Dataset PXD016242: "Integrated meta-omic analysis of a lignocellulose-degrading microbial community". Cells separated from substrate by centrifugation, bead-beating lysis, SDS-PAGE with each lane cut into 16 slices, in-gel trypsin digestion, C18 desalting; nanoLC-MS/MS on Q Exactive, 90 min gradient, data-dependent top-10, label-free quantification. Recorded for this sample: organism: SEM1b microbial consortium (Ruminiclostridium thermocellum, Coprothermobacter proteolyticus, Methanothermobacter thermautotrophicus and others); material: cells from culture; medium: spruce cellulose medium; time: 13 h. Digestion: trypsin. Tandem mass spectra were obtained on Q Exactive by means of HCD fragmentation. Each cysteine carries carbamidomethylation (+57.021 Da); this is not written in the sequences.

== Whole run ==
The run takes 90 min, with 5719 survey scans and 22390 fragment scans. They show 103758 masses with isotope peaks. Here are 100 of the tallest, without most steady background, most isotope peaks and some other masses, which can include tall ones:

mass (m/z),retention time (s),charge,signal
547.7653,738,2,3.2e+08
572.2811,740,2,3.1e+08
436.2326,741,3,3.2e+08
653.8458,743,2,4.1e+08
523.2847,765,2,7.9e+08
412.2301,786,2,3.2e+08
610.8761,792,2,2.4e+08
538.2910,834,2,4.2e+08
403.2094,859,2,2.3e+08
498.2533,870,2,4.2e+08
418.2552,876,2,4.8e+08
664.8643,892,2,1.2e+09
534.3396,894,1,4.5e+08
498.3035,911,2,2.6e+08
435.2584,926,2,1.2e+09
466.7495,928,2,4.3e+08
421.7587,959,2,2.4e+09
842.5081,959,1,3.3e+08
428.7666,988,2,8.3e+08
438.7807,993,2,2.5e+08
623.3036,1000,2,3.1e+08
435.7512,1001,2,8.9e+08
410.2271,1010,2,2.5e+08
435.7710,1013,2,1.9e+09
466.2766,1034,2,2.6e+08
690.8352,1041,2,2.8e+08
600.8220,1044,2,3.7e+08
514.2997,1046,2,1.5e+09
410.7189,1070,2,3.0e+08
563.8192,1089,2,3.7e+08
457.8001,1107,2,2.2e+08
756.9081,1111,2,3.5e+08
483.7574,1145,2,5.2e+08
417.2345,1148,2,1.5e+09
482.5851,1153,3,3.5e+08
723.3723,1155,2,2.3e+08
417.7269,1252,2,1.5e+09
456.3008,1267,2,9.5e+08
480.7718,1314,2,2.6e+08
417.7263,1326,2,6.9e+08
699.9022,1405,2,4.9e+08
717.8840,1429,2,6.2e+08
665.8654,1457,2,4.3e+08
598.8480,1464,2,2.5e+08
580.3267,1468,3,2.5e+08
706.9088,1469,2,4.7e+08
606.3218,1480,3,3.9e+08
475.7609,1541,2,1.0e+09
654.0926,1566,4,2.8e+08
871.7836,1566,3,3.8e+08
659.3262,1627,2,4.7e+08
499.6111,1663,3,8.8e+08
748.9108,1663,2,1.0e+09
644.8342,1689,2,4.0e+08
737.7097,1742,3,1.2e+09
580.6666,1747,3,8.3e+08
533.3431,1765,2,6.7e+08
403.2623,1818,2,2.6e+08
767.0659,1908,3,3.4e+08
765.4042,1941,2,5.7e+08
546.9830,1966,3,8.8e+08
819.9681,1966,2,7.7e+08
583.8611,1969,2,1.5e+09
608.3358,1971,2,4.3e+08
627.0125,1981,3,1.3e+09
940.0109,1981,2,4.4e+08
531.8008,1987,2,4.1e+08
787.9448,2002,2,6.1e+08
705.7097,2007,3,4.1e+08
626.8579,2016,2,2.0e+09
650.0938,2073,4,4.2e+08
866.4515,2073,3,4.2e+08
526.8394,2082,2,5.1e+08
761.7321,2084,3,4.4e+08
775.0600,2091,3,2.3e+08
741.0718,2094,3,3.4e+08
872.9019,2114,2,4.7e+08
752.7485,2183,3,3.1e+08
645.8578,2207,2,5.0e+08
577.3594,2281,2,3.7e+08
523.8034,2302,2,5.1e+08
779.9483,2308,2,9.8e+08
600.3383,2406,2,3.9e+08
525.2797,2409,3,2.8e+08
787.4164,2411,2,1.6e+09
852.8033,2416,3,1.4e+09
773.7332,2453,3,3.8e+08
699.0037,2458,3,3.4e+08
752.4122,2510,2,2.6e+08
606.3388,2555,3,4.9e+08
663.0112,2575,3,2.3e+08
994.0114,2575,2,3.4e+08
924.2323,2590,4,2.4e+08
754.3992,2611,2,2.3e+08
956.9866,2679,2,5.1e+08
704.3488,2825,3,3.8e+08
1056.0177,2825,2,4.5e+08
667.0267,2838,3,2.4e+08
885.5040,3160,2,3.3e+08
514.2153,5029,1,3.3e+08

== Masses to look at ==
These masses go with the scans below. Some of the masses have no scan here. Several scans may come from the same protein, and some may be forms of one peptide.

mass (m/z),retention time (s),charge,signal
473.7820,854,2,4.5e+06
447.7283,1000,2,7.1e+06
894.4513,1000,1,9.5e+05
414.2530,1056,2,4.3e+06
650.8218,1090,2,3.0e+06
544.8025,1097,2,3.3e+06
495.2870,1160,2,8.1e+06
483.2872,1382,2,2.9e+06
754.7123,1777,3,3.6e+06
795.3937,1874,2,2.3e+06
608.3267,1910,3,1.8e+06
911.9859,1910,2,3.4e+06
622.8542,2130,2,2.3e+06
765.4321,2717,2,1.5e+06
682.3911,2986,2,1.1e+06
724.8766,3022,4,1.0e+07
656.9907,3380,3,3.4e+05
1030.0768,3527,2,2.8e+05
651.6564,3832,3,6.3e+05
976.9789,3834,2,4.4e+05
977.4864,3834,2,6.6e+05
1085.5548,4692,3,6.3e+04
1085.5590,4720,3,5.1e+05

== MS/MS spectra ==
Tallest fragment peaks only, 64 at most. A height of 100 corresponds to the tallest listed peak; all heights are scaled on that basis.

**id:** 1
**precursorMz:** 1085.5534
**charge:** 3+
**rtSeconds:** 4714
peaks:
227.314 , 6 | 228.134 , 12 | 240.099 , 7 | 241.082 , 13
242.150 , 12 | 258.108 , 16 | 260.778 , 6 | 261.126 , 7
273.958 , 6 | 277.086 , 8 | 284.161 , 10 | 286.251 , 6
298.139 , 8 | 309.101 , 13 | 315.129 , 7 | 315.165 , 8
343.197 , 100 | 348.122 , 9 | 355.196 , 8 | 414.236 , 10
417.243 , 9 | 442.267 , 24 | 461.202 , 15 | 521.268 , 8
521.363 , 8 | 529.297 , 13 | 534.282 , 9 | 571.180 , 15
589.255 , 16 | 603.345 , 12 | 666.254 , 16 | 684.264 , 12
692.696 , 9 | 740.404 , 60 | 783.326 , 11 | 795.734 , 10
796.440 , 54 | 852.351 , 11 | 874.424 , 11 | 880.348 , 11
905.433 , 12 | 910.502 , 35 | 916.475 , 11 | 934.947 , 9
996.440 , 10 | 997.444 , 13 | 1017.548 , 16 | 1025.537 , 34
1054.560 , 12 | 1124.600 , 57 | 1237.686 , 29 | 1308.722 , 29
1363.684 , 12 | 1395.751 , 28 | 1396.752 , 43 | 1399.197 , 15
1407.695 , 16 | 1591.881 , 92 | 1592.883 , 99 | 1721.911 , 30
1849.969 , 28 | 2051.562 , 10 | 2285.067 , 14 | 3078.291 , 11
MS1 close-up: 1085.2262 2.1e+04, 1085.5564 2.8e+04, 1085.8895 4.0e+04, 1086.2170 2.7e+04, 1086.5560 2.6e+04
Fragment ions:
- 343.197: b_3
- 1592.883: y_15 iso1
- 1591.881: y_15
- 740.404: y_6
- 1124.600: y_10
- 796.440: y_15++
- 1396.752: y_13 iso1
- 910.502: y_8
- 1025.537: y_9
- 1308.722: y_12
- 1237.686: y_11
- 1849.969: y_17
- 1395.751: y_13
- 442.267: b_4
- 1017.548: y_19++
- 529.297: b_5
- 603.345: y_5
- 228.134: QV internal
- 1363.684: y_25++
- 242.150: IQ internal
- 916.475: y_17-H2O++
- 284.161: PVS internal
- 348.122: M(ox)EA internal
- 417.243: y_3
- 355.196: PVSA internal
- 277.086: M(ox)E internal
- 315.165: QVS internal
- 261.126: IM(ox) internal
Best hit: TIQVSSSEIM(ox)EALEEPVSAIVDAVHSVLER - 0.99

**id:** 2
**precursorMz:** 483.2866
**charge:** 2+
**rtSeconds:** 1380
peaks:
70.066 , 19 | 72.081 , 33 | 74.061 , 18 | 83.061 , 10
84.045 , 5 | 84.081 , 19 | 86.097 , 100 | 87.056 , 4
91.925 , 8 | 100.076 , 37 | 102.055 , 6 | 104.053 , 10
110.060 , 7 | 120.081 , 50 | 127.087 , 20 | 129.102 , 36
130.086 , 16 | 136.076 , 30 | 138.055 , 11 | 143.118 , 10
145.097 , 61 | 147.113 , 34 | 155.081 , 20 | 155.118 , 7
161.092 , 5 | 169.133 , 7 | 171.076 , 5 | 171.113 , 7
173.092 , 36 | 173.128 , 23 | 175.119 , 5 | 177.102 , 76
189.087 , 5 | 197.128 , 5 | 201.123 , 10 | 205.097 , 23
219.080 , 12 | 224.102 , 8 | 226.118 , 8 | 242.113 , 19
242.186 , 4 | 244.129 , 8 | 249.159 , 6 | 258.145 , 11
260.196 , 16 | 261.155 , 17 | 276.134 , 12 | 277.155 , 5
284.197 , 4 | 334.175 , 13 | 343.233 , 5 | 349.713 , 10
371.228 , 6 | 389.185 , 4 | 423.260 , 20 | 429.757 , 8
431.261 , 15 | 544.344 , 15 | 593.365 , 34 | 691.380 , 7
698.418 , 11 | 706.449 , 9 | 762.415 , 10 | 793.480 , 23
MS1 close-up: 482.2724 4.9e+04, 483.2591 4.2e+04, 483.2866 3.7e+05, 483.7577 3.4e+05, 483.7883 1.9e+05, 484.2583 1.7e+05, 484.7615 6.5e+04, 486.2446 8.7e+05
Fragment ions:
- 86.097: immonium L/I
- 145.097: a_2
- 173.092: b_2
- 129.102: y_1-H2O
- 593.365: y_5
- 147.113: y_1
- 136.076: immonium Y
- 793.480: y_7
- 155.081: b_2-H2O
- 423.260: y_3
- 84.081: immonium K-NH3
- 242.113: b_3-H2O
- 74.061: immonium T
- 130.086: y_1-NH3
- 260.196: y_2
- 334.175: GIY internal
- 258.145: SLG internal
- 706.449: y_6
- 371.228: SLGI internal
- 242.186: y_2-H2O
- 284.197: LGI internal
Best hit: ATSLGIYLK - 0.99

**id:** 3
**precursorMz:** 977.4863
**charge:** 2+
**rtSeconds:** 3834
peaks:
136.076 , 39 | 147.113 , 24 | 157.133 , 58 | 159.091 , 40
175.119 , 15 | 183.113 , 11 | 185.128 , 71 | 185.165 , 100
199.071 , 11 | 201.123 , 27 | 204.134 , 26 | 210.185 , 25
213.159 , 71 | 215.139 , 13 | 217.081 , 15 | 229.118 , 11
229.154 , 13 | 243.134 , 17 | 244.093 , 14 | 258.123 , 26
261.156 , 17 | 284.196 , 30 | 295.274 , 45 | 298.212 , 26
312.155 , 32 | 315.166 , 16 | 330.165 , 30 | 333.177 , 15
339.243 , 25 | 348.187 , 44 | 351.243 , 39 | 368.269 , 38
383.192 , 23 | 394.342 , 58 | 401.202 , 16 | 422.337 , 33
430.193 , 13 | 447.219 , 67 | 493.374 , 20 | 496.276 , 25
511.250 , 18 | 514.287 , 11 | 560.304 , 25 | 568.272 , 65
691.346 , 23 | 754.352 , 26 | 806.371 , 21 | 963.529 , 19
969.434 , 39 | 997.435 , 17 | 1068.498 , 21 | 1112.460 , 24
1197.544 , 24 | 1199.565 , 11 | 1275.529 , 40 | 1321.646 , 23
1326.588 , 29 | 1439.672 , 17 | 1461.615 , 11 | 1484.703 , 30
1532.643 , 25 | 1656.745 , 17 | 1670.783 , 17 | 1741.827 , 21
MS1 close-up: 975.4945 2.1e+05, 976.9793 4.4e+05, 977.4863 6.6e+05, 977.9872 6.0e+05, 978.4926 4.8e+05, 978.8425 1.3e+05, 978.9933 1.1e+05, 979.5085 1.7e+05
Fragment ions:
- 185.128: b_2
- 447.219: y_4
- 157.133: a_2
- 136.076: immonium Y
- 969.434: y_8
- 312.155: LSE-H2O internal
- 330.165: LSE internal
- 1326.588: y_11
- 298.212: b_3
- 204.134: y_2
- 560.304: y_5
- 496.276: b_5-H2O
- 147.113: y_1
- 1197.544: y_10
- 691.346: y_6
- 1068.498: y_9
- 806.371: y_7
- 1439.672: y_12
- 315.166: y_3-H2O
- 333.177: y_3
- 430.193: y_4-NH3
- 514.287: b_5
Best hit: AILSELEEVYDMINEGK isolated at M+1 - 0.99

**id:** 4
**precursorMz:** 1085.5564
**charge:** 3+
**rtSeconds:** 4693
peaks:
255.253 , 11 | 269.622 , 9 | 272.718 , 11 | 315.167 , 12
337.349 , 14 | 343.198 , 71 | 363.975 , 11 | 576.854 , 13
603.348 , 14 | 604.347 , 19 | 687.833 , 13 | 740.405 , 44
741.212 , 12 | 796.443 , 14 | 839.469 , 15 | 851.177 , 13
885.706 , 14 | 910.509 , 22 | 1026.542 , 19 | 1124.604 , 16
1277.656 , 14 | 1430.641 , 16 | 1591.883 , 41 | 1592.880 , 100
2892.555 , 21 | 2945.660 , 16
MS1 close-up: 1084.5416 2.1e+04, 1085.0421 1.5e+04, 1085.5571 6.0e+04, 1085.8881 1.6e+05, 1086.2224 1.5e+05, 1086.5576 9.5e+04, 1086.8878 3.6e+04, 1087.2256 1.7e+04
Same precursor as scan 1 and at about the same time. The peaks in common include scan 1's b_3, y_5, y_6, y_8, y_10, y_15 and y_15++.
Fragment ions:
- 343.198: b_3
- 740.405: y_6
- 1591.883: y_15
- 910.509: y_8
- 1124.604: y_10
- 839.469: y_7
- 603.348: y_5
- 796.443: y_15++
- 315.167: QVS internal
Best hit: TIQVSSSEIM(ox)EALEEPVSAIVDAVHSVLER - 0.60; another sequence or form - 0.40

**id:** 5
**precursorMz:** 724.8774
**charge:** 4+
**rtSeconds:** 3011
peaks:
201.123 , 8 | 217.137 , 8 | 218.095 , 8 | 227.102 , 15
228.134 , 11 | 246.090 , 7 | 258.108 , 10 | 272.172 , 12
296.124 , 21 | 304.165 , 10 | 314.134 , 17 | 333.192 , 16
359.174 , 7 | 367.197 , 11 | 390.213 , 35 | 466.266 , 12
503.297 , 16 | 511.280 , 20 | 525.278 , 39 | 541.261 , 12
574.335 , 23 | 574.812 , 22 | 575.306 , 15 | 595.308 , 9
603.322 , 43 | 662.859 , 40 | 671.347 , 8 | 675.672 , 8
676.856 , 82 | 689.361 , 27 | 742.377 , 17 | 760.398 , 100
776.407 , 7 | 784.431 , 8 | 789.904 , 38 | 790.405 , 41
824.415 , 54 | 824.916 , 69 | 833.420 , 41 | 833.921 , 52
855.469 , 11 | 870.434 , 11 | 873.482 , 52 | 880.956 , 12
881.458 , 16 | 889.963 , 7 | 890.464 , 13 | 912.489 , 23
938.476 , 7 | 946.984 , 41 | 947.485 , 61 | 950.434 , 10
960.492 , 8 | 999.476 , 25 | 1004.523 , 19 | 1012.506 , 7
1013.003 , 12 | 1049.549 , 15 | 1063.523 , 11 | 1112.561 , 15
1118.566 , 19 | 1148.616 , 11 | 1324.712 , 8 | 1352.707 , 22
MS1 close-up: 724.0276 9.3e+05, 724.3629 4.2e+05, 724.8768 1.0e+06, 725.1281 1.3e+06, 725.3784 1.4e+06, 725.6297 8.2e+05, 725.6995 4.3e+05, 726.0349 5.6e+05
Fragment ions: -
Best hit: not identified

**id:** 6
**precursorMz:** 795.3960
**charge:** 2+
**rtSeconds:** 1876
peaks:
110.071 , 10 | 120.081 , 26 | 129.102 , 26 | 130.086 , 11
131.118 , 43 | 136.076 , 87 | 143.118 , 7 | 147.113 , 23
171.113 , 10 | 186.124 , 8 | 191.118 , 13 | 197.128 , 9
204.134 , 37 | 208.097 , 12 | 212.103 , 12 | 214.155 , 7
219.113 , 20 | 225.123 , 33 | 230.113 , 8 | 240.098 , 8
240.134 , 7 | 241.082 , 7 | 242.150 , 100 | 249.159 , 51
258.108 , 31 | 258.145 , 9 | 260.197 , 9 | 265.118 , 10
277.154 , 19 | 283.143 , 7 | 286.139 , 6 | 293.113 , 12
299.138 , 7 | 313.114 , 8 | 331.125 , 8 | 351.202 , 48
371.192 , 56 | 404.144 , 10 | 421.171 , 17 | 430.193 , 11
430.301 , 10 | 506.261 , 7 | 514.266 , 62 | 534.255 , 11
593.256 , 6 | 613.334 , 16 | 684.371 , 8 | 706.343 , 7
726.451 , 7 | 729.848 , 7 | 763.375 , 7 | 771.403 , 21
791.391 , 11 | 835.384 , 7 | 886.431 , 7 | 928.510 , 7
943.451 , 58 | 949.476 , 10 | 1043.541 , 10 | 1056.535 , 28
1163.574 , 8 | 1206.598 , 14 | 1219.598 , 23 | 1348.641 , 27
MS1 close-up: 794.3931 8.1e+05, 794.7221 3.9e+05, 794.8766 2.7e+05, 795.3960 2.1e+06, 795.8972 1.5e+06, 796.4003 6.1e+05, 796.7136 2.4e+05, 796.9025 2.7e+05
Fragment ions:
- 242.150: b_2
- 136.076: immonium Y
- 514.266: y_4
- 943.451: y_9
- 371.192: b_3
- 249.159: YL-CO internal
- 351.202: y_3
- 204.134: y_2
- 225.123: b_2-NH3
- 258.108: QE internal
- 1056.535: y_10
- 1348.641: y_12
- 120.081: immonium F
- 129.102: y_1-H2O
- 1219.598: y_11
- 147.113: y_1
- 771.403: y_7
- 277.154: YL internal
- 421.171: QEY internal
- 613.334: y_5
- 293.113: EY internal
- 130.086: y_1-NH3
- 534.255: b_4
- 265.118: EY-CO internal
- 171.113: LG internal
- 258.145: SAV internal
- 240.098: QE-H2O internal
- 186.124: y_2-H2O
- 331.125: GDSA internal
- 684.371: y_6
- 230.113: QE-CO internal
- 729.848: y_13-H2O++
- 506.261: a_4
- 214.155: a_2
- 886.431: y_8
- 143.118: LG-CO internal
- 240.134: SAV-H2O internal
- 286.139: LGD internal
Best hit: IQEYLGDSAVYFGK - 0.99

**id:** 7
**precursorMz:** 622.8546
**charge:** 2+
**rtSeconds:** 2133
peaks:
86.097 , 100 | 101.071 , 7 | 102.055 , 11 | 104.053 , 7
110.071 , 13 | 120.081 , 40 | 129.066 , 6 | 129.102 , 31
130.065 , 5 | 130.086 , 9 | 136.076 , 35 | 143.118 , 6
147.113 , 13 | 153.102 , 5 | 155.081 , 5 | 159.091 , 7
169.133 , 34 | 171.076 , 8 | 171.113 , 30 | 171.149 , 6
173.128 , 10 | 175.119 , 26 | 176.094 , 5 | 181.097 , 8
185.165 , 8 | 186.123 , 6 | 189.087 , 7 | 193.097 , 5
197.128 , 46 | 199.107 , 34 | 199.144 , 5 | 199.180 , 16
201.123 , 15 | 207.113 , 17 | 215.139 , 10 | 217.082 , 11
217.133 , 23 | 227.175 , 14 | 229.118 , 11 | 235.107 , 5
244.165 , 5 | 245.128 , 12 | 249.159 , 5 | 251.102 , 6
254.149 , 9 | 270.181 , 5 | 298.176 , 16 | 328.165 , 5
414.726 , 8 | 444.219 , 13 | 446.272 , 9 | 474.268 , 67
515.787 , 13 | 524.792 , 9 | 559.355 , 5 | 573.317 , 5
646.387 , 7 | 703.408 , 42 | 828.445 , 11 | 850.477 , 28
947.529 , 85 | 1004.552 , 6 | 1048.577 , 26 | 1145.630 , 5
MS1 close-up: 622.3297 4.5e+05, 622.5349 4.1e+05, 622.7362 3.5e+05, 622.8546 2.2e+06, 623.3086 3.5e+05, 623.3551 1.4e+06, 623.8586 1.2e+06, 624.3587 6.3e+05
Fragment ions:
- 86.097: immonium L/I
- 947.529: y_9
- 474.268: y_9++
- 197.128: b_2
- 703.408: y_7
- 120.081: immonium F
- 169.133: a_2
- 199.107: PT internal
- 171.113: PT-CO internal
- 850.477: y_8
- 1048.577: y_10
- 175.119: y_1
- 217.133: PF-CO internal
- 298.176: b_3
- 201.123: SL internal
- 515.787: y_10-H2O++
- 245.128: PF internal
- 173.128: SL-CO internal
- 524.792: y_10++
- 446.272: y_4
- 181.097: PT-H2O internal
- 646.387: y_6
- 559.355: y_5
- 573.317: y_11++
- 1145.630: y_11
- 270.181: a_3
Best hit: VPTPFGSLASLR - 0.99

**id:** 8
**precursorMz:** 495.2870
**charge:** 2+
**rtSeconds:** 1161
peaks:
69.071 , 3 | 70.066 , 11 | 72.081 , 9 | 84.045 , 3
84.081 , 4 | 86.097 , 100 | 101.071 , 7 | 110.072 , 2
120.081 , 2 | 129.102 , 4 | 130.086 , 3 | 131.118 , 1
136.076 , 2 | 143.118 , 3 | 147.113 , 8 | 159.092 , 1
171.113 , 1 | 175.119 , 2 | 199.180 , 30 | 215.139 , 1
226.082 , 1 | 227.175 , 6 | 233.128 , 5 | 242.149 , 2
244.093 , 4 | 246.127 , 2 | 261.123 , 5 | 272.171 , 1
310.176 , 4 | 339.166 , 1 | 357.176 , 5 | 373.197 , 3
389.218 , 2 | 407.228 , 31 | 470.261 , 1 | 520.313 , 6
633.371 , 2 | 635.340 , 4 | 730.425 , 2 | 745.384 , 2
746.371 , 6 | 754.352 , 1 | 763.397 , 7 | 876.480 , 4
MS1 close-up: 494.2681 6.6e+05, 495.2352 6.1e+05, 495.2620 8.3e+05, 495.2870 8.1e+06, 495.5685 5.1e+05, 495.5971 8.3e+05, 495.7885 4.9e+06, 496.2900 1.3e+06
Fragment ions:
- 86.097: immonium L/I
- 407.228: y_3
- 199.180: a_2
- 147.113: y_1
- 101.071: immonium Q
- 763.397: y_6
- 227.175: b_2
- 746.371: y_6-NH3
- 520.313: y_4
- 261.123: IM(ox) internal
- 357.176: IQD internal
- 233.128: IM(ox)-CO internal
- 244.093: QD internal
- 129.102: y_1-H2O
- 84.081: immonium K-NH3
- 635.340: y_5
- 876.480: y_7
- 130.086: y_1-NH3
- 84.045: immonium Q-NH3
- 373.197: y_6-H2O++
- 242.149: IQ internal
- 389.218: y_3-H2O
- 745.384: y_6-H2O
- 470.261: b_4
Best hit: IIQDLIM(ox)K - 0.99

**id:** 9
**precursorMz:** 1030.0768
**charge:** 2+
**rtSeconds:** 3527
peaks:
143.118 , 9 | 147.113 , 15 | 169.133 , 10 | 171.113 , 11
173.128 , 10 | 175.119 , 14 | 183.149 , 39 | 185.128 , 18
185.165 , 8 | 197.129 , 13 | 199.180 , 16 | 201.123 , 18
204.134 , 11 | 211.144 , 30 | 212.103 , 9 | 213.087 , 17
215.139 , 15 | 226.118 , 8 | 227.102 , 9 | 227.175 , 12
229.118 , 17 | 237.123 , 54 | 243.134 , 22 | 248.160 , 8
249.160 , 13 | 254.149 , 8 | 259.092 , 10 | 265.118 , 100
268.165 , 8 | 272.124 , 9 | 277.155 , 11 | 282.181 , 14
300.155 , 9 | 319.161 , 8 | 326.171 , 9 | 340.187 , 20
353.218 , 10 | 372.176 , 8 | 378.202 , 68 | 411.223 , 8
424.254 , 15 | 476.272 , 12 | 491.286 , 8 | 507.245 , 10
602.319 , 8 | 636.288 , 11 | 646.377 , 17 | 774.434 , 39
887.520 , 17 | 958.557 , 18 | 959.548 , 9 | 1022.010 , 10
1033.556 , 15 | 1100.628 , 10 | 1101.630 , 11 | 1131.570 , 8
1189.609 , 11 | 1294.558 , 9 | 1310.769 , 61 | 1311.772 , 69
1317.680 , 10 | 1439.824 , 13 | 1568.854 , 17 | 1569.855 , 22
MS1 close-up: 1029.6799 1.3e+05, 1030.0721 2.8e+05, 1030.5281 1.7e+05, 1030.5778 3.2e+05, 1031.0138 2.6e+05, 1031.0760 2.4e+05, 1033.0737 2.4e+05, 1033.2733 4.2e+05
Fragment ions:
- 265.118: b_2
- 1311.772: y_14 iso1
- 378.202: b_3
- 1310.769: y_14
- 237.123: a_2
- 774.434: y_8
- 183.149: PI-CO internal
- 211.144: PI internal
- 243.134: IE internal
- 1569.855: y_16 iso1
- 340.187: EPI internal
- 958.557: y_10
- 185.128: IA internal
- 201.123: ID-CO internal
- 229.118: ID internal
- 887.520: y_9
- 1568.854: y_16
- 646.377: y_6
- 199.180: LI-CO internal
- 424.254: PIAAA internal
- 147.113: y_1
- 215.139: IT internal
- 282.181: PIA internal
- 249.160: YL-CO internal
- 197.129: IT-H2O internal
- 227.175: LI internal
- 476.272: y_4
- 277.155: YL internal
- 1101.630: y_12 iso1
- 171.113: IG internal
- 259.092: EE internal
- 1100.628: y_12
- 353.218: PIAA internal
- 227.102: EP internal
- 143.118: IG-CO internal
- 372.176: IEE internal
- 602.319: b_5-H2O
- 248.160: y_2
- 491.286: b_4
- 411.223: EPIA internal
Best hit: TYLIEEPIAAAIGAGIDITK - 0.90

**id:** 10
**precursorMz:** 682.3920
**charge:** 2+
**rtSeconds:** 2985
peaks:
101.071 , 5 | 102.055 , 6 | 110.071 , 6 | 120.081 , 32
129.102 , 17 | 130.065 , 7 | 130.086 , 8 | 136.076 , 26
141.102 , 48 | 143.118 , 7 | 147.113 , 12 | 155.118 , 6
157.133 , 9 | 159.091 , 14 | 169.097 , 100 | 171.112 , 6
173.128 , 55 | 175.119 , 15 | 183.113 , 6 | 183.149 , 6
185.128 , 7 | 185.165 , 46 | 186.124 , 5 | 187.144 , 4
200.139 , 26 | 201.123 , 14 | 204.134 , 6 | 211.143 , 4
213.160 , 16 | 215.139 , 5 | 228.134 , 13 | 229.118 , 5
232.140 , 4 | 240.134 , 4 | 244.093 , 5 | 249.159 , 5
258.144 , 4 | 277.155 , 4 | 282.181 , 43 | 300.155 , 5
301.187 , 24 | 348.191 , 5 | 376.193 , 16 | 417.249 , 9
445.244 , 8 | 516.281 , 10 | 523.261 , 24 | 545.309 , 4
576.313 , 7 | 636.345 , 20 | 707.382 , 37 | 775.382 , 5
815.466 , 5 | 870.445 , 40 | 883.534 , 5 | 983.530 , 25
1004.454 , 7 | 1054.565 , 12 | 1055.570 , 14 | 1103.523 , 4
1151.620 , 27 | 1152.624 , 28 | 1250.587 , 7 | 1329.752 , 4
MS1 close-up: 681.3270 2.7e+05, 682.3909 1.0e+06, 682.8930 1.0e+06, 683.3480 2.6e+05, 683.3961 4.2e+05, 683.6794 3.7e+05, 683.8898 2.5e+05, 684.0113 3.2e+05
Fragment ions:
- 185.165: a_2
- 282.181: PAL internal
- 870.445: y_8
- 707.382: y_7
- 120.081: immonium F
- 1152.624: y_11 iso1
- 1151.620: y_11
- 136.076: immonium Y
- 983.530: y_9
- 523.261: y_5
- 636.345: y_6
- 376.193: y_4
- 213.160: b_2
- 175.119: y_1
- 1055.570: y_10 iso1
- 1054.565: y_10
- 516.281: PALYA internal
- 445.244: PALY internal
- 576.313: y_11++
- 348.191: ALY internal
- 232.140: y_2
Best hit: IVPALYALFGSGR - 0.99
Likely interfering peptide: NIASLGEIFVNDAFSASHR (3+, m/z 683.35): b_2 228.134, y_7 775.382, y_9 1004.454, y_10 1103.523, y_11 1250.587

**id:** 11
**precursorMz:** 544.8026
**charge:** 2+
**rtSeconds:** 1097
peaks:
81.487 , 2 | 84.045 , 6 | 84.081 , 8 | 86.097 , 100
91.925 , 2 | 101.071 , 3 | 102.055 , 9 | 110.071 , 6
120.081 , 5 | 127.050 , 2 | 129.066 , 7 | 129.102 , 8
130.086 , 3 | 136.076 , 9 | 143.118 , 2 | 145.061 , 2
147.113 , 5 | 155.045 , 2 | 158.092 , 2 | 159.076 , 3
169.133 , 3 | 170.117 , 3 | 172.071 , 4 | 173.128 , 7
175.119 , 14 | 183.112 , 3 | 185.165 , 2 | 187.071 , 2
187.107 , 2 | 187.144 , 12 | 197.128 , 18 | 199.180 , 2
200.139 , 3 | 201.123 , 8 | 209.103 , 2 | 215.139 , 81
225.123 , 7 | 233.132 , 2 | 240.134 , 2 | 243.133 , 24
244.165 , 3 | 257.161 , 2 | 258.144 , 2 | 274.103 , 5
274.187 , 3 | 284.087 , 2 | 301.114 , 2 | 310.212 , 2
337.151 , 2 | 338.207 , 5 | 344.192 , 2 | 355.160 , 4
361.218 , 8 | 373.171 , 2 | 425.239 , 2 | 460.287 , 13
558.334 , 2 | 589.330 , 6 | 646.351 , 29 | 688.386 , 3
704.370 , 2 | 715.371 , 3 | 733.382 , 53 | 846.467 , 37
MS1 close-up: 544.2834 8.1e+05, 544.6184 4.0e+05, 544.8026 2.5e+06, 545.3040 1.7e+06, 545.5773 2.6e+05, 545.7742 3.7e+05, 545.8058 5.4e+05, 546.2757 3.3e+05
Fragment ions:
- 86.097: immonium L/I
- 215.139: a_2
- 733.382: y_7
- 846.467: y_8
- 646.351: y_6
- 243.133: b_2
- 175.119: y_1
- 460.287: y_4
- 102.055: a_1
- 201.123: LS internal
- 361.218: y_3
- 225.123: b_2-H2O
- 173.128: LS-CO internal
- 84.045: immonium E-H2O
- 589.330: y_5
- 274.103: SGE internal
- 338.207: b_3-H2O
- 715.371: y_7-H2O
- 183.112: LS-H2O internal
- 274.187: y_2
- 159.076: GE-CO internal
- 344.192: y_3-NH3
- 258.144: LSG internal
- 187.107: VS internal
- 158.092: y_1-NH3
- 127.050: SG-H2O internal
- 425.239: b_4-H2O
- 373.171: SGEV internal
- 145.061: SG internal
- 187.071: GE internal
- 257.161: y_2-NH3
- 240.134: LSG-H2O internal
Best hit: EILSGEVSVR - 0.99

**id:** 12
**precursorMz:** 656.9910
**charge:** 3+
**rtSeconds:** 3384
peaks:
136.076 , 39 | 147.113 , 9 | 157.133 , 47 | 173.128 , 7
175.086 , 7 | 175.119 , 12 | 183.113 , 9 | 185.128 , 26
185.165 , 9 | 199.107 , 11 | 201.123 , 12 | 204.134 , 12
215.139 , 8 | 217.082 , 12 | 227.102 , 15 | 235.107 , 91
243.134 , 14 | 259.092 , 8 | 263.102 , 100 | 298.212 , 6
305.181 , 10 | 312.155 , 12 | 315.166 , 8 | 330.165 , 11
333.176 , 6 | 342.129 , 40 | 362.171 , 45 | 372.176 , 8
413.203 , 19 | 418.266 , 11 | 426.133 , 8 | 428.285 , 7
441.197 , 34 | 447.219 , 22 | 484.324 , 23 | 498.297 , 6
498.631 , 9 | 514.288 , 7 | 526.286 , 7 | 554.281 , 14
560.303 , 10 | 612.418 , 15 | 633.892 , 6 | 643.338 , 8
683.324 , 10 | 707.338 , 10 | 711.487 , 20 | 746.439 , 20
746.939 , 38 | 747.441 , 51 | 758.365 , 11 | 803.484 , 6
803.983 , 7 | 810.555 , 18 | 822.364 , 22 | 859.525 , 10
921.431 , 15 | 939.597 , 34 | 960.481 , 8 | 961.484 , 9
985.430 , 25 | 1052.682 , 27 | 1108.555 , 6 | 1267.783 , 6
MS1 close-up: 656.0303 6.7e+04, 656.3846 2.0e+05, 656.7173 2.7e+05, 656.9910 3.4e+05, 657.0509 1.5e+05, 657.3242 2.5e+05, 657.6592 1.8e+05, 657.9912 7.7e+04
Fragment ions:
- 157.133: a_2
- 136.076: immonium Y
- 185.128: b_2
- 985.430: y_8
- 822.364: y_7
- 447.219: y_4
- 921.431: y_8-CH4SO
- 312.155: LSE-H2O internal
- 204.134: y_2
- 330.165: LSE internal
- 758.365: y_7-CH4SO
- 707.338: y_6
- 560.303: y_5
- 147.113: y_1
- 426.133: YDM(ox) internal
- 643.338: y_6-CH4SO
- 372.176: ELE internal
- 315.166: y_3-H2O
- 514.288: b_5
- 298.212: b_3
- 333.176: y_3
Best hit: AILSELEEVYDM(ox)INEGK - 0.99

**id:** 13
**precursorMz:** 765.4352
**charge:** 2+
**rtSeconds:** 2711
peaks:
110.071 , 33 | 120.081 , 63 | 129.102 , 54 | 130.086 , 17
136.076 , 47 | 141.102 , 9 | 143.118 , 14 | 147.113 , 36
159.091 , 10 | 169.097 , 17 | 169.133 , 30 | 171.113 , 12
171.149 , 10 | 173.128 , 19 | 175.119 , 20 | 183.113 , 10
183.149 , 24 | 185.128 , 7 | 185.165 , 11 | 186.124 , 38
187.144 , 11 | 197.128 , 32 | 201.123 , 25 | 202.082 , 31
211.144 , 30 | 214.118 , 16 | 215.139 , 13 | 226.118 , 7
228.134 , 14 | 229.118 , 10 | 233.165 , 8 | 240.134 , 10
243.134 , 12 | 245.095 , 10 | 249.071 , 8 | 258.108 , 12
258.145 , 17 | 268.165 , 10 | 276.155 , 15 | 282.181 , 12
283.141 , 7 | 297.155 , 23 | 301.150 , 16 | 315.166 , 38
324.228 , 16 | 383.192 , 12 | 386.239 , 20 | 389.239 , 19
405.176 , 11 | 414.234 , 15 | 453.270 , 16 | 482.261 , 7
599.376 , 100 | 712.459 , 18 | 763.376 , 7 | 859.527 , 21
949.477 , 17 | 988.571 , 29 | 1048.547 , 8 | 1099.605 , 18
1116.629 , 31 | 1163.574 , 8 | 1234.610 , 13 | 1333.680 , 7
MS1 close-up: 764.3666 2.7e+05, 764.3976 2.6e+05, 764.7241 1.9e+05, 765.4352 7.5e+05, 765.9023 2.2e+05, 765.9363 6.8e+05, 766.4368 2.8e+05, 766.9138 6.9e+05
Fragment ions:
- 599.376: y_5
- 120.081: immonium F
- 129.102: y_1-H2O
- 315.166: b_3
- 186.124: NV-CO internal
- 147.113: y_1
- 202.082: SN internal
- 1116.629: y_9
- 211.144: LP internal
- 988.571: y_8
- 201.123: b_2
- 183.149: LP-CO internal
- 297.155: b_3-H2O
- 859.527: y_7
- 386.239: a_4
- 173.128: a_2
- 389.239: y_3
- 1099.605: y_9-NH3
- 712.459: y_6
- 258.145: y_2-H2O
- 130.086: y_1-NH3
- 453.270: PLLE internal
- 324.228: LPL internal
- 301.150: SNV internal
- 214.118: NV internal
- 414.234: b_4
- 276.155: y_2
- 228.134: VQ internal
- 215.139: LE-CO internal
- 243.134: LE internal
- 258.108: QE internal
- 405.176: QEF internal
- 183.113: b_2-H2O
- 283.141: SNV-H2O internal
Best hit: ISNVQEFLPLLEK - 0.99

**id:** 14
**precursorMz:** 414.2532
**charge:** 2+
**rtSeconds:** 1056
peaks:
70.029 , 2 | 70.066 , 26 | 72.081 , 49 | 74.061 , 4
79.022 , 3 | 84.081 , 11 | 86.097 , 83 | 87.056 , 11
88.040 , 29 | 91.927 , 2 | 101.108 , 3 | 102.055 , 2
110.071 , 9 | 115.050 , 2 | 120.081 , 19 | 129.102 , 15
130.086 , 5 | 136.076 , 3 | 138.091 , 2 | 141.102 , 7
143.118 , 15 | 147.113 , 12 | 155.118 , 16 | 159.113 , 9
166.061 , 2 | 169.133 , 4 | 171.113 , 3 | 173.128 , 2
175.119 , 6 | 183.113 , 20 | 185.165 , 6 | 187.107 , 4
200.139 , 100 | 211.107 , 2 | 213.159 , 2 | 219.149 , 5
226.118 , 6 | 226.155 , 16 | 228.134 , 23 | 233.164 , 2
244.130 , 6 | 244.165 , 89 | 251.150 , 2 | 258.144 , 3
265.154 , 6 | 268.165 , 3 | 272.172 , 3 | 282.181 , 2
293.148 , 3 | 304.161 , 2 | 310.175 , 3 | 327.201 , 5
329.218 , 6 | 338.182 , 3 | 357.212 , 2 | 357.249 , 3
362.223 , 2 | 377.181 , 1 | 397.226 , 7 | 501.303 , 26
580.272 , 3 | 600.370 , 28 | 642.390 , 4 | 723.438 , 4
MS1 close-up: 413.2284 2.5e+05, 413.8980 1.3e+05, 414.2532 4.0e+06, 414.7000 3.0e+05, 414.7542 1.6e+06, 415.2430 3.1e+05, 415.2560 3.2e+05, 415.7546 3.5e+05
Fragment ions:
- 200.139: a_2
- 244.165: y_2
- 86.097: immonium L/I
- 72.081: immonium V
- 600.370: y_6
- 501.303: y_5
- 70.066: immonium P
- 228.134: b_2
- 226.155: y_2-H2O
- 143.118: GL-CO internal
- 129.102: y_1-H2O
- 147.113: y_1
- 84.081: immonium K-NH3
- 87.056: a_1
- 159.113: VS-CO internal
- 244.130: VSG internal
- 226.118: VSG-H2O internal
- 185.165: LV-CO internal
- 130.086: y_1-NH3
- 327.201: b_3
- 187.107: VS internal
- 268.165: GLP internal
- 310.175: b_3-NH3
- 101.108: immonium K
- 258.144: SGL internal
- 357.249: y_3
- 171.113: GL internal
- 357.212: LVSG internal
- 213.159: LV internal
- 211.107: b_2-NH3
Best hit: NLVSGLPK - 0.99

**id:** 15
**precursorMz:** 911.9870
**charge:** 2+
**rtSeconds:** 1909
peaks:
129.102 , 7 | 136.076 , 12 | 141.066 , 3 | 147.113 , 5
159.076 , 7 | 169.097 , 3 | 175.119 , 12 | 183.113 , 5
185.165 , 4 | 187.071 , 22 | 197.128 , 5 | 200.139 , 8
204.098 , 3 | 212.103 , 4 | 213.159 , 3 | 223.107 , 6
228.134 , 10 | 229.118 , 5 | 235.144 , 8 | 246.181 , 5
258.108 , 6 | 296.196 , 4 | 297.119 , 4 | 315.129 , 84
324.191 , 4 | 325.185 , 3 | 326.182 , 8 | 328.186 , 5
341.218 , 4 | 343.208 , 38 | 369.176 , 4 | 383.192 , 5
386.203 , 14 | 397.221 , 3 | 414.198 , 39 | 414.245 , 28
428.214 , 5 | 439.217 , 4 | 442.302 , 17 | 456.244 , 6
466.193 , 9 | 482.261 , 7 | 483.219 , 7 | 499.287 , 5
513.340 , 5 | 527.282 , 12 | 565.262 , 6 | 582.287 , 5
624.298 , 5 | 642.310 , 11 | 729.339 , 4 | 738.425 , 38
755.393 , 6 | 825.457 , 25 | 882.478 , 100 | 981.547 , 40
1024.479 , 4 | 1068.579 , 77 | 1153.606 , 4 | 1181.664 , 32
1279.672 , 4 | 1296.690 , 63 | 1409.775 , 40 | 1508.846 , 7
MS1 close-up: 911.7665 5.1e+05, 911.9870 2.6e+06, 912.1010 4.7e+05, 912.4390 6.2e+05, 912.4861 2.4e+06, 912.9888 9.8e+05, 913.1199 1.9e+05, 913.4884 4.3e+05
Fragment ions:
- 882.478: y_9
- 315.129: b_3
- 1068.579: y_11
- 1296.690: y_13
- 981.547: y_10
- 1409.775: y_14
- 414.198: b_4
- 738.425: y_7
- 343.208: y_3
- 1181.664: y_12
- 414.245: y_4
- 825.457: y_8
- 187.071: b_2
- 386.203: a_4
- 175.119: y_1
- 527.282: b_5
- 642.310: b_6
- 228.134: QV internal
- 200.139: QV-CO internal
- 326.182: y_3-NH3
- 1508.846: y_15
- 159.076: a_2
- 258.108: EQ internal
- 755.393: b_7
- 456.244: QVID internal
- 499.287: a_5
- 328.186: VID internal
- 229.118: ID internal
- 624.298: b_6-H2O
- 212.103: PN internal
- 297.119: b_3-H2O
- 341.218: QVI internal
- 185.165: VI-CO internal
- 1279.672: y_13-NH3
- 213.159: VI internal
- 325.185: PNI internal
- 169.097: AP internal
- 397.221: y_4-NH3
Best hit: GEQVIDLSVGSPNIAPAR - 0.99

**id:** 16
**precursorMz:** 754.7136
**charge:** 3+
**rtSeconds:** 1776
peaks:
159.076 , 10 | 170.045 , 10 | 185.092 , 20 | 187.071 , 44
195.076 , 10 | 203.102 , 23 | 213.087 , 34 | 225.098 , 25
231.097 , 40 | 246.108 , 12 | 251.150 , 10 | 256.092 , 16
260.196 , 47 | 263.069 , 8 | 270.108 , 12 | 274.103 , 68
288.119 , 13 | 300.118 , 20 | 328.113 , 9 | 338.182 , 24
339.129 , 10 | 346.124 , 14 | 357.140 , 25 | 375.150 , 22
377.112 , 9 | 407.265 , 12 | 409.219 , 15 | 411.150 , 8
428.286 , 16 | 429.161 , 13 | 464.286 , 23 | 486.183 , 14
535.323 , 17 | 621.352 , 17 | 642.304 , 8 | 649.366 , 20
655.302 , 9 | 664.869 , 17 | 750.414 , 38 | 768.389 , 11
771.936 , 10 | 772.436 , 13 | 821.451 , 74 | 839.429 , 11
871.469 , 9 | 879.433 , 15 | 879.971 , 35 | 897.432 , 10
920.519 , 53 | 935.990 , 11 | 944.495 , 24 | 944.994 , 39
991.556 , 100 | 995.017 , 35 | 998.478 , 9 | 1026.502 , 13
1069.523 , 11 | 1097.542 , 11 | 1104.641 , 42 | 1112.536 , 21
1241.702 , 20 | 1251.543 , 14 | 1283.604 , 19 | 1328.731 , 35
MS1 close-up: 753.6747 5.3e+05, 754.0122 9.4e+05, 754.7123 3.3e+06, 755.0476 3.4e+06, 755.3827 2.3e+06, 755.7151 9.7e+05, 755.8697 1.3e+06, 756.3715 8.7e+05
Fragment ions:
- 991.556: y_10
- 821.451: y_8
- 274.103: b_3
- 920.519: y_9
- 260.196: y_2
- 187.071: GE internal
- 1104.641: y_11
- 231.097: ET internal
- 944.994: y_18++ iso1
- 750.414: y_7
- 879.971: y_17++
- 1328.731: y_13
- 995.017: y_19++
- 213.087: ET-H2O internal
- 225.098: SH internal
- 357.140: b_4-H2O
- 338.182: ISH internal
- 944.495: y_18++
- 464.286: y_4
- 203.102: TT internal
- 375.150: b_4
- 649.366: y_6
- 185.092: TT-H2O internal
- 1241.702: y_12
- 664.869: y_13++
- 621.352: y_12++
- 535.323: y_5
- 256.092: b_3-H2O
- 409.219: SHLA internal
- 486.183: b_5-H2O
- 346.124: TED internal
- 288.119: GET internal
- 772.436: y_15++ iso1
- 246.108: a_3
- 407.265: y_3
- 270.108: GET-H2O internal
- 159.076: GE-CO internal
- 251.150: HL internal
- 771.936: y_15++
- 328.113: TED-H2O internal
Best hit: SGETEDTTISHLAVATNAGFIK - 0.99

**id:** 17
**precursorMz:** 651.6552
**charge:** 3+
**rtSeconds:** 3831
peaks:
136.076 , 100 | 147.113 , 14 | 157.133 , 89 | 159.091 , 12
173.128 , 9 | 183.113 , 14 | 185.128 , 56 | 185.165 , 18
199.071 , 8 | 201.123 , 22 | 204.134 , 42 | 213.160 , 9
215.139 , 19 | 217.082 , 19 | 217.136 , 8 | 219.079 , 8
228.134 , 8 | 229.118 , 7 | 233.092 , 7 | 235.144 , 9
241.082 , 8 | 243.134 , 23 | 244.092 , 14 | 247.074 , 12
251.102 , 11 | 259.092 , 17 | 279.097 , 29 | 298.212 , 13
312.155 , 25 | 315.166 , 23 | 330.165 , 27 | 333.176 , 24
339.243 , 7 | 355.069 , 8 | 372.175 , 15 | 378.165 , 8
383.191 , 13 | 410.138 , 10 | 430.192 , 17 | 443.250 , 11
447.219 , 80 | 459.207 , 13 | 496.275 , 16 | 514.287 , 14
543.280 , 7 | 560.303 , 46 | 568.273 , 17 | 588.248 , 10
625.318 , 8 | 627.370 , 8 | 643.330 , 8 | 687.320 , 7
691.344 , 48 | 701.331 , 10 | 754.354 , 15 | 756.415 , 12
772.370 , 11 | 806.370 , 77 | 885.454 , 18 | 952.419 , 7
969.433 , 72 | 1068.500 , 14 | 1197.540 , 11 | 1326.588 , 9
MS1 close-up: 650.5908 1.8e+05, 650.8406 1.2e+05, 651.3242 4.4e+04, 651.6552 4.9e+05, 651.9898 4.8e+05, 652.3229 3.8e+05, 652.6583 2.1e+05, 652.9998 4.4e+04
Relative to scan 12, this peptide measures about 16.01 Da lighter. Shared peaks include scan 12's b_2, b_3, b_5, y_1, y_2, y_3, y_4 and y_5. Shifted by that mass: scan 12's y_6 to 691.344, y_7 to 806.370, y_8 to 969.433.
Fragment ions:
- 136.076: immonium Y
- 157.133: a_2
- 447.219: y_4
- 806.370: y_7
- 969.433: y_8
- 185.128: b_2
- 691.344: y_6
- 560.303: y_5
- 204.134: y_2
- 279.097: YD internal
- 330.165: LSE internal
- 312.155: LSE-H2O internal
- 333.176: y_3
- 315.166: y_3-H2O
- 243.134: EL internal
- 201.123: LS internal
- 215.139: EL-CO internal
- 217.082: SE internal
- 885.454: b_8
- 430.192: y_4-NH3
- 259.092: EE internal
- 496.275: b_5-H2O
- 372.175: ELE internal
- 183.113: LS-H2O internal
- 147.113: y_1
- 514.287: b_5
- 1068.500: y_9
- 244.092: NE internal
- 298.212: b_3
- 459.207: SELE internal
- 756.415: b_7
- 247.074: DM internal
- 251.102: YD-CO internal
- 1197.540: y_10
- 443.250: ILSE internal
- 410.138: YDM internal
- 1326.588: y_11
- 173.128: LS-CO internal
- 219.079: DM-CO internal
- 199.071: SE-H2O internal
- 627.370: b_6
- 228.134: IN internal
- 241.082: EE-H2O internal
- 378.165: VYD internal
- 229.118: EV internal
- 543.280: y_5-NH3
Best hit: AILSELEEVYDMINEGK - 0.99

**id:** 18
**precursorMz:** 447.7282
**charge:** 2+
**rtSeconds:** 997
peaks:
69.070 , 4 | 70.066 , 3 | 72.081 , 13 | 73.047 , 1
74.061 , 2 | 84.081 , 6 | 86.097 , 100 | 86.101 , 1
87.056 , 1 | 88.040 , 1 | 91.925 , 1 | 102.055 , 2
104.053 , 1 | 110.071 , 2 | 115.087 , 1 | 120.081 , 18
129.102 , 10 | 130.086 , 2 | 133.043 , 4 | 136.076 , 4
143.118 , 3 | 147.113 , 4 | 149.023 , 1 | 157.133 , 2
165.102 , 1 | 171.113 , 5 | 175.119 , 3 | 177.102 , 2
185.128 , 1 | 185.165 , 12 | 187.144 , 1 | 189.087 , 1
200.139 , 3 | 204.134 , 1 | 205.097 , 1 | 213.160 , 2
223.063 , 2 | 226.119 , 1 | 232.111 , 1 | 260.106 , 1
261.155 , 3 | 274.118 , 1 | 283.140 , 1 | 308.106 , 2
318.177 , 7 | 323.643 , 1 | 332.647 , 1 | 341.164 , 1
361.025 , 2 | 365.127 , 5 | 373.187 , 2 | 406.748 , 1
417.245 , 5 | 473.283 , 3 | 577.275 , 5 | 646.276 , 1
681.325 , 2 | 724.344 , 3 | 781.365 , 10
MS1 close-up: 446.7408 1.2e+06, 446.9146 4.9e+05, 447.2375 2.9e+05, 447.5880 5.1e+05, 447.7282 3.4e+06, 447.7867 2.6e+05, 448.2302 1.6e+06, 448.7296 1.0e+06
Fragment ions:
- 86.097: immonium L/I
- 120.081: immonium F
- 72.081: immonium V
- 129.102: y_1-H2O
- 781.365: y_7
- 318.177: b_3
- 84.081: immonium K-NH3
- 171.113: b_2
- 365.127: GFC internal
- 417.245: y_4
- 577.275: b_5
- 147.113: y_1
- 133.043: immonium C(cam)
- 143.118: a_2
- 261.155: y_2
- 724.344: y_6
- 130.086: y_1-NH3
- 177.102: GF-CO internal
- 308.106: FC internal
- 232.111: CV-CO internal
- 87.056: immonium N
- 260.106: CV internal
- 205.097: GF internal
Best hit: IGFCVGNK - 0.99

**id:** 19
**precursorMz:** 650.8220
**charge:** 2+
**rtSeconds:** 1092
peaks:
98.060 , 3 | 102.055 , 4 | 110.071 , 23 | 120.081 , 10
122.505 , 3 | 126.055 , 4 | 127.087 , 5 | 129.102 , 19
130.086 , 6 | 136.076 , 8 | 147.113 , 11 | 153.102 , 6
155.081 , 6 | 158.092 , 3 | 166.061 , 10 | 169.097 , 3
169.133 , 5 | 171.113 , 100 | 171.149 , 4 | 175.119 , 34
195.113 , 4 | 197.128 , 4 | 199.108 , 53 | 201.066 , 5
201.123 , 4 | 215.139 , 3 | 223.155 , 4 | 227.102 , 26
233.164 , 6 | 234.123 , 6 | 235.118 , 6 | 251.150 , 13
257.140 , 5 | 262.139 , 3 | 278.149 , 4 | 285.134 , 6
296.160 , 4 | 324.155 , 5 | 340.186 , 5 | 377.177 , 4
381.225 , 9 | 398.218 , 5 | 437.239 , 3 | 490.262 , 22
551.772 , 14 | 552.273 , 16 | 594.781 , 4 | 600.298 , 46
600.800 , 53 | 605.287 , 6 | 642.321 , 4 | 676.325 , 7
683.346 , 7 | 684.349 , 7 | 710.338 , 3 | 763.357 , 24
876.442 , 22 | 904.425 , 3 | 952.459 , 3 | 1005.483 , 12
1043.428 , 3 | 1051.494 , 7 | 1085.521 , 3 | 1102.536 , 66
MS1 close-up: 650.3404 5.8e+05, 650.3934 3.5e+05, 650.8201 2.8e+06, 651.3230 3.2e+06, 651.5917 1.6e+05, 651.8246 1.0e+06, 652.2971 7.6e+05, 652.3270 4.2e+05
Fragment ions:
- 171.113: a_2
- 1102.536: y_10
- 199.108: b_2
- 600.800: y_11++ iso1
- 600.298: y_11++
- 175.119: y_1
- 227.102: PE internal
- 763.357: y_7
- 490.262: y_4
- 876.442: y_8
- 552.273: y_10++ iso1
- 551.772: y_10++
- 1005.483: y_9
- 676.325: y_6
- 605.287: y_5
- 340.186: PEL internal
- 324.155: PPE internal
- 278.149: b_3-H2O
- 201.123: LS internal
- 195.113: PP internal
- 377.177: y_3
- 296.160: b_3
- 102.055: immonium E
- 158.092: y_1-NH3
- 437.239: PPEL internal
Best hit: TPPELSADISDR - 0.95

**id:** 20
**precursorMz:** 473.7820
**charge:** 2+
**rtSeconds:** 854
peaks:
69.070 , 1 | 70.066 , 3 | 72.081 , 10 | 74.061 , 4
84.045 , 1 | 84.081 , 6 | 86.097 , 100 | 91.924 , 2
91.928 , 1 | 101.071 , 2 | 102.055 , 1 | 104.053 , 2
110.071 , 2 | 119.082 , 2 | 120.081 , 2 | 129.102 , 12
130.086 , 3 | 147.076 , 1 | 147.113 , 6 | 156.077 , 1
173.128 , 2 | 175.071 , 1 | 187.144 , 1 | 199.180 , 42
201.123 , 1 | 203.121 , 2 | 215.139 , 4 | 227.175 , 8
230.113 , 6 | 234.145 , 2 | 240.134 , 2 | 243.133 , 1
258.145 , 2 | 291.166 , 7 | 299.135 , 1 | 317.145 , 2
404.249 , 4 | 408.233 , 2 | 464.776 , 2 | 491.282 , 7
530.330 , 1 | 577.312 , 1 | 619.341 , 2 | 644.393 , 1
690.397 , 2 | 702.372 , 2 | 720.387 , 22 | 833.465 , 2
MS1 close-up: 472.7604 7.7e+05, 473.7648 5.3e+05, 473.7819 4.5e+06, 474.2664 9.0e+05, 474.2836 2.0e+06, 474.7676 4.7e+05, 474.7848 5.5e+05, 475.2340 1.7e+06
Fragment ions:
- 86.097: immonium L/I
- 199.180: a_2
- 720.387: y_7
- 129.102: y_1-H2O
- 227.175: b_2
- 291.166: y_3
- 491.282: y_5
- 84.081: immonium K-NH3
- 147.113: y_1
- 230.113: TQ internal
- 404.249: y_4
- 215.139: IT internal
- 74.061: immonium T
- 130.086: y_1-NH3
- 702.372: y_7-H2O
- 619.341: y_6
- 317.145: TQS internal
- 101.071: immonium Q
- 234.145: y_2
- 464.776: precursor-H2O++
- 408.233: y_8-H2O++
- 258.145: SLG internal
- 173.128: SL-CO internal
- 833.465: y_8
- 240.134: SLG-H2O internal
- 187.144: IT-CO internal
- 84.045: immonium Q-NH3
- 299.135: TQS-H2O internal
- 201.123: SL internal
Best hit: LITQSLGSK - 0.99

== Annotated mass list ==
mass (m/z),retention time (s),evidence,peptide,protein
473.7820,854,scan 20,LITQSLGSK,eno
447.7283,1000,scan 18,IGFCVGNK,dapL2
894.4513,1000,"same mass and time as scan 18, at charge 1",IGFCVGNK,dapL2
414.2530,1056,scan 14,NLVSGLPK,mbl
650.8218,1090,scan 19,TPPELSADISDR,mbl
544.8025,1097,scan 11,EILSGEVSVR,birA
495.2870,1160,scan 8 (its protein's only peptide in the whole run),IIQDLIM(ox)K,UPF0309 protein TEPIRE1_2171 (F4LQY8) (rests on one peptide)
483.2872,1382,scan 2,ATSLGIYLK,birA
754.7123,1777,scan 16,SGETEDTTISHLAVATNAGFIK,eno
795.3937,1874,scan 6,IQEYLGDSAVYFGK,eno
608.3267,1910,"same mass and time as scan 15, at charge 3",GEQVIDLSVGSPNIAPAR,dapL2
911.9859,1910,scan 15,GEQVIDLSVGSPNIAPAR,dapL2
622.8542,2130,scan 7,VPTPFGSLASLR,Hydrogenase expression/formation protein HypD (B5Y919)
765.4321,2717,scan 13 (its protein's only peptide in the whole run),ISNVQEFLPLLEK,groEL (rests on one peptide)
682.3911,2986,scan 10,IVPALYALFGSGR,Hydrogenase expression/formation protein HypD (B5Y919)
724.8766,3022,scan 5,unknown,-
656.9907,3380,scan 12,AILSELEEVYDM(ox)INEGK,birA
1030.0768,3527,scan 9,TYLIEEPIAAAIGAGIDITK,mbl
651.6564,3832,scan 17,AILSELEEVYDMINEGK,birA
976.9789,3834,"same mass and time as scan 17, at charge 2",AILSELEEVYDMINEGK,birA
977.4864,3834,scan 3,AILSELEEVYDMINEGK isolated at M+1,birA
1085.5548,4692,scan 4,TIQVSSSEIM(ox)EALEEPVSAIVDAVHSVLER (uncertain),"mbl, if the peptide is right"
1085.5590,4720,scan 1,TIQVSSSEIM(ox)EALEEPVSAIVDAVHSVLER,mbl

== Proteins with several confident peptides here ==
- Scans 1, 9, 14 and 19: 4 peptides of Cell shape-determining protein MreB (mbl, L7VK88, Thermoclostridium stercorarium). These scans cover residues 129-148 and 231-280 of its 342 residues. Scan 4 may belong here too.
- Scans 2, 3, 11, 12 and 17: 3 peptides of Bifunctional ligase/repressor BirA (birA, A3DIK6, Acetivibrio thermocellus). These scans cover residues 229-237, 255-271 and 323-332 of its 338 residues.
- Scans 6, 16 and 20: 3 peptides of Enolase (eno, B5Y9E0, Coprothermobacter proteolyticus). These scans cover residues 300-308, 369-390 and 409-422 of its 432 residues.
- Scans 7 and 10: 2 peptides of Hydrogenase expression/formation protein HypD (COPRO5265_0937, B5Y919, Coprothermobacter proteolyticus). These scans cover residues 77-88 and 153-165 of its 347 residues.
- Scans 15 and 18: 2 peptides of Aminotransferase (dapL2, L7VT25, Thermoclostridium stercorarium). These scans cover residues 29-46 and 246-253 of its 388 residues.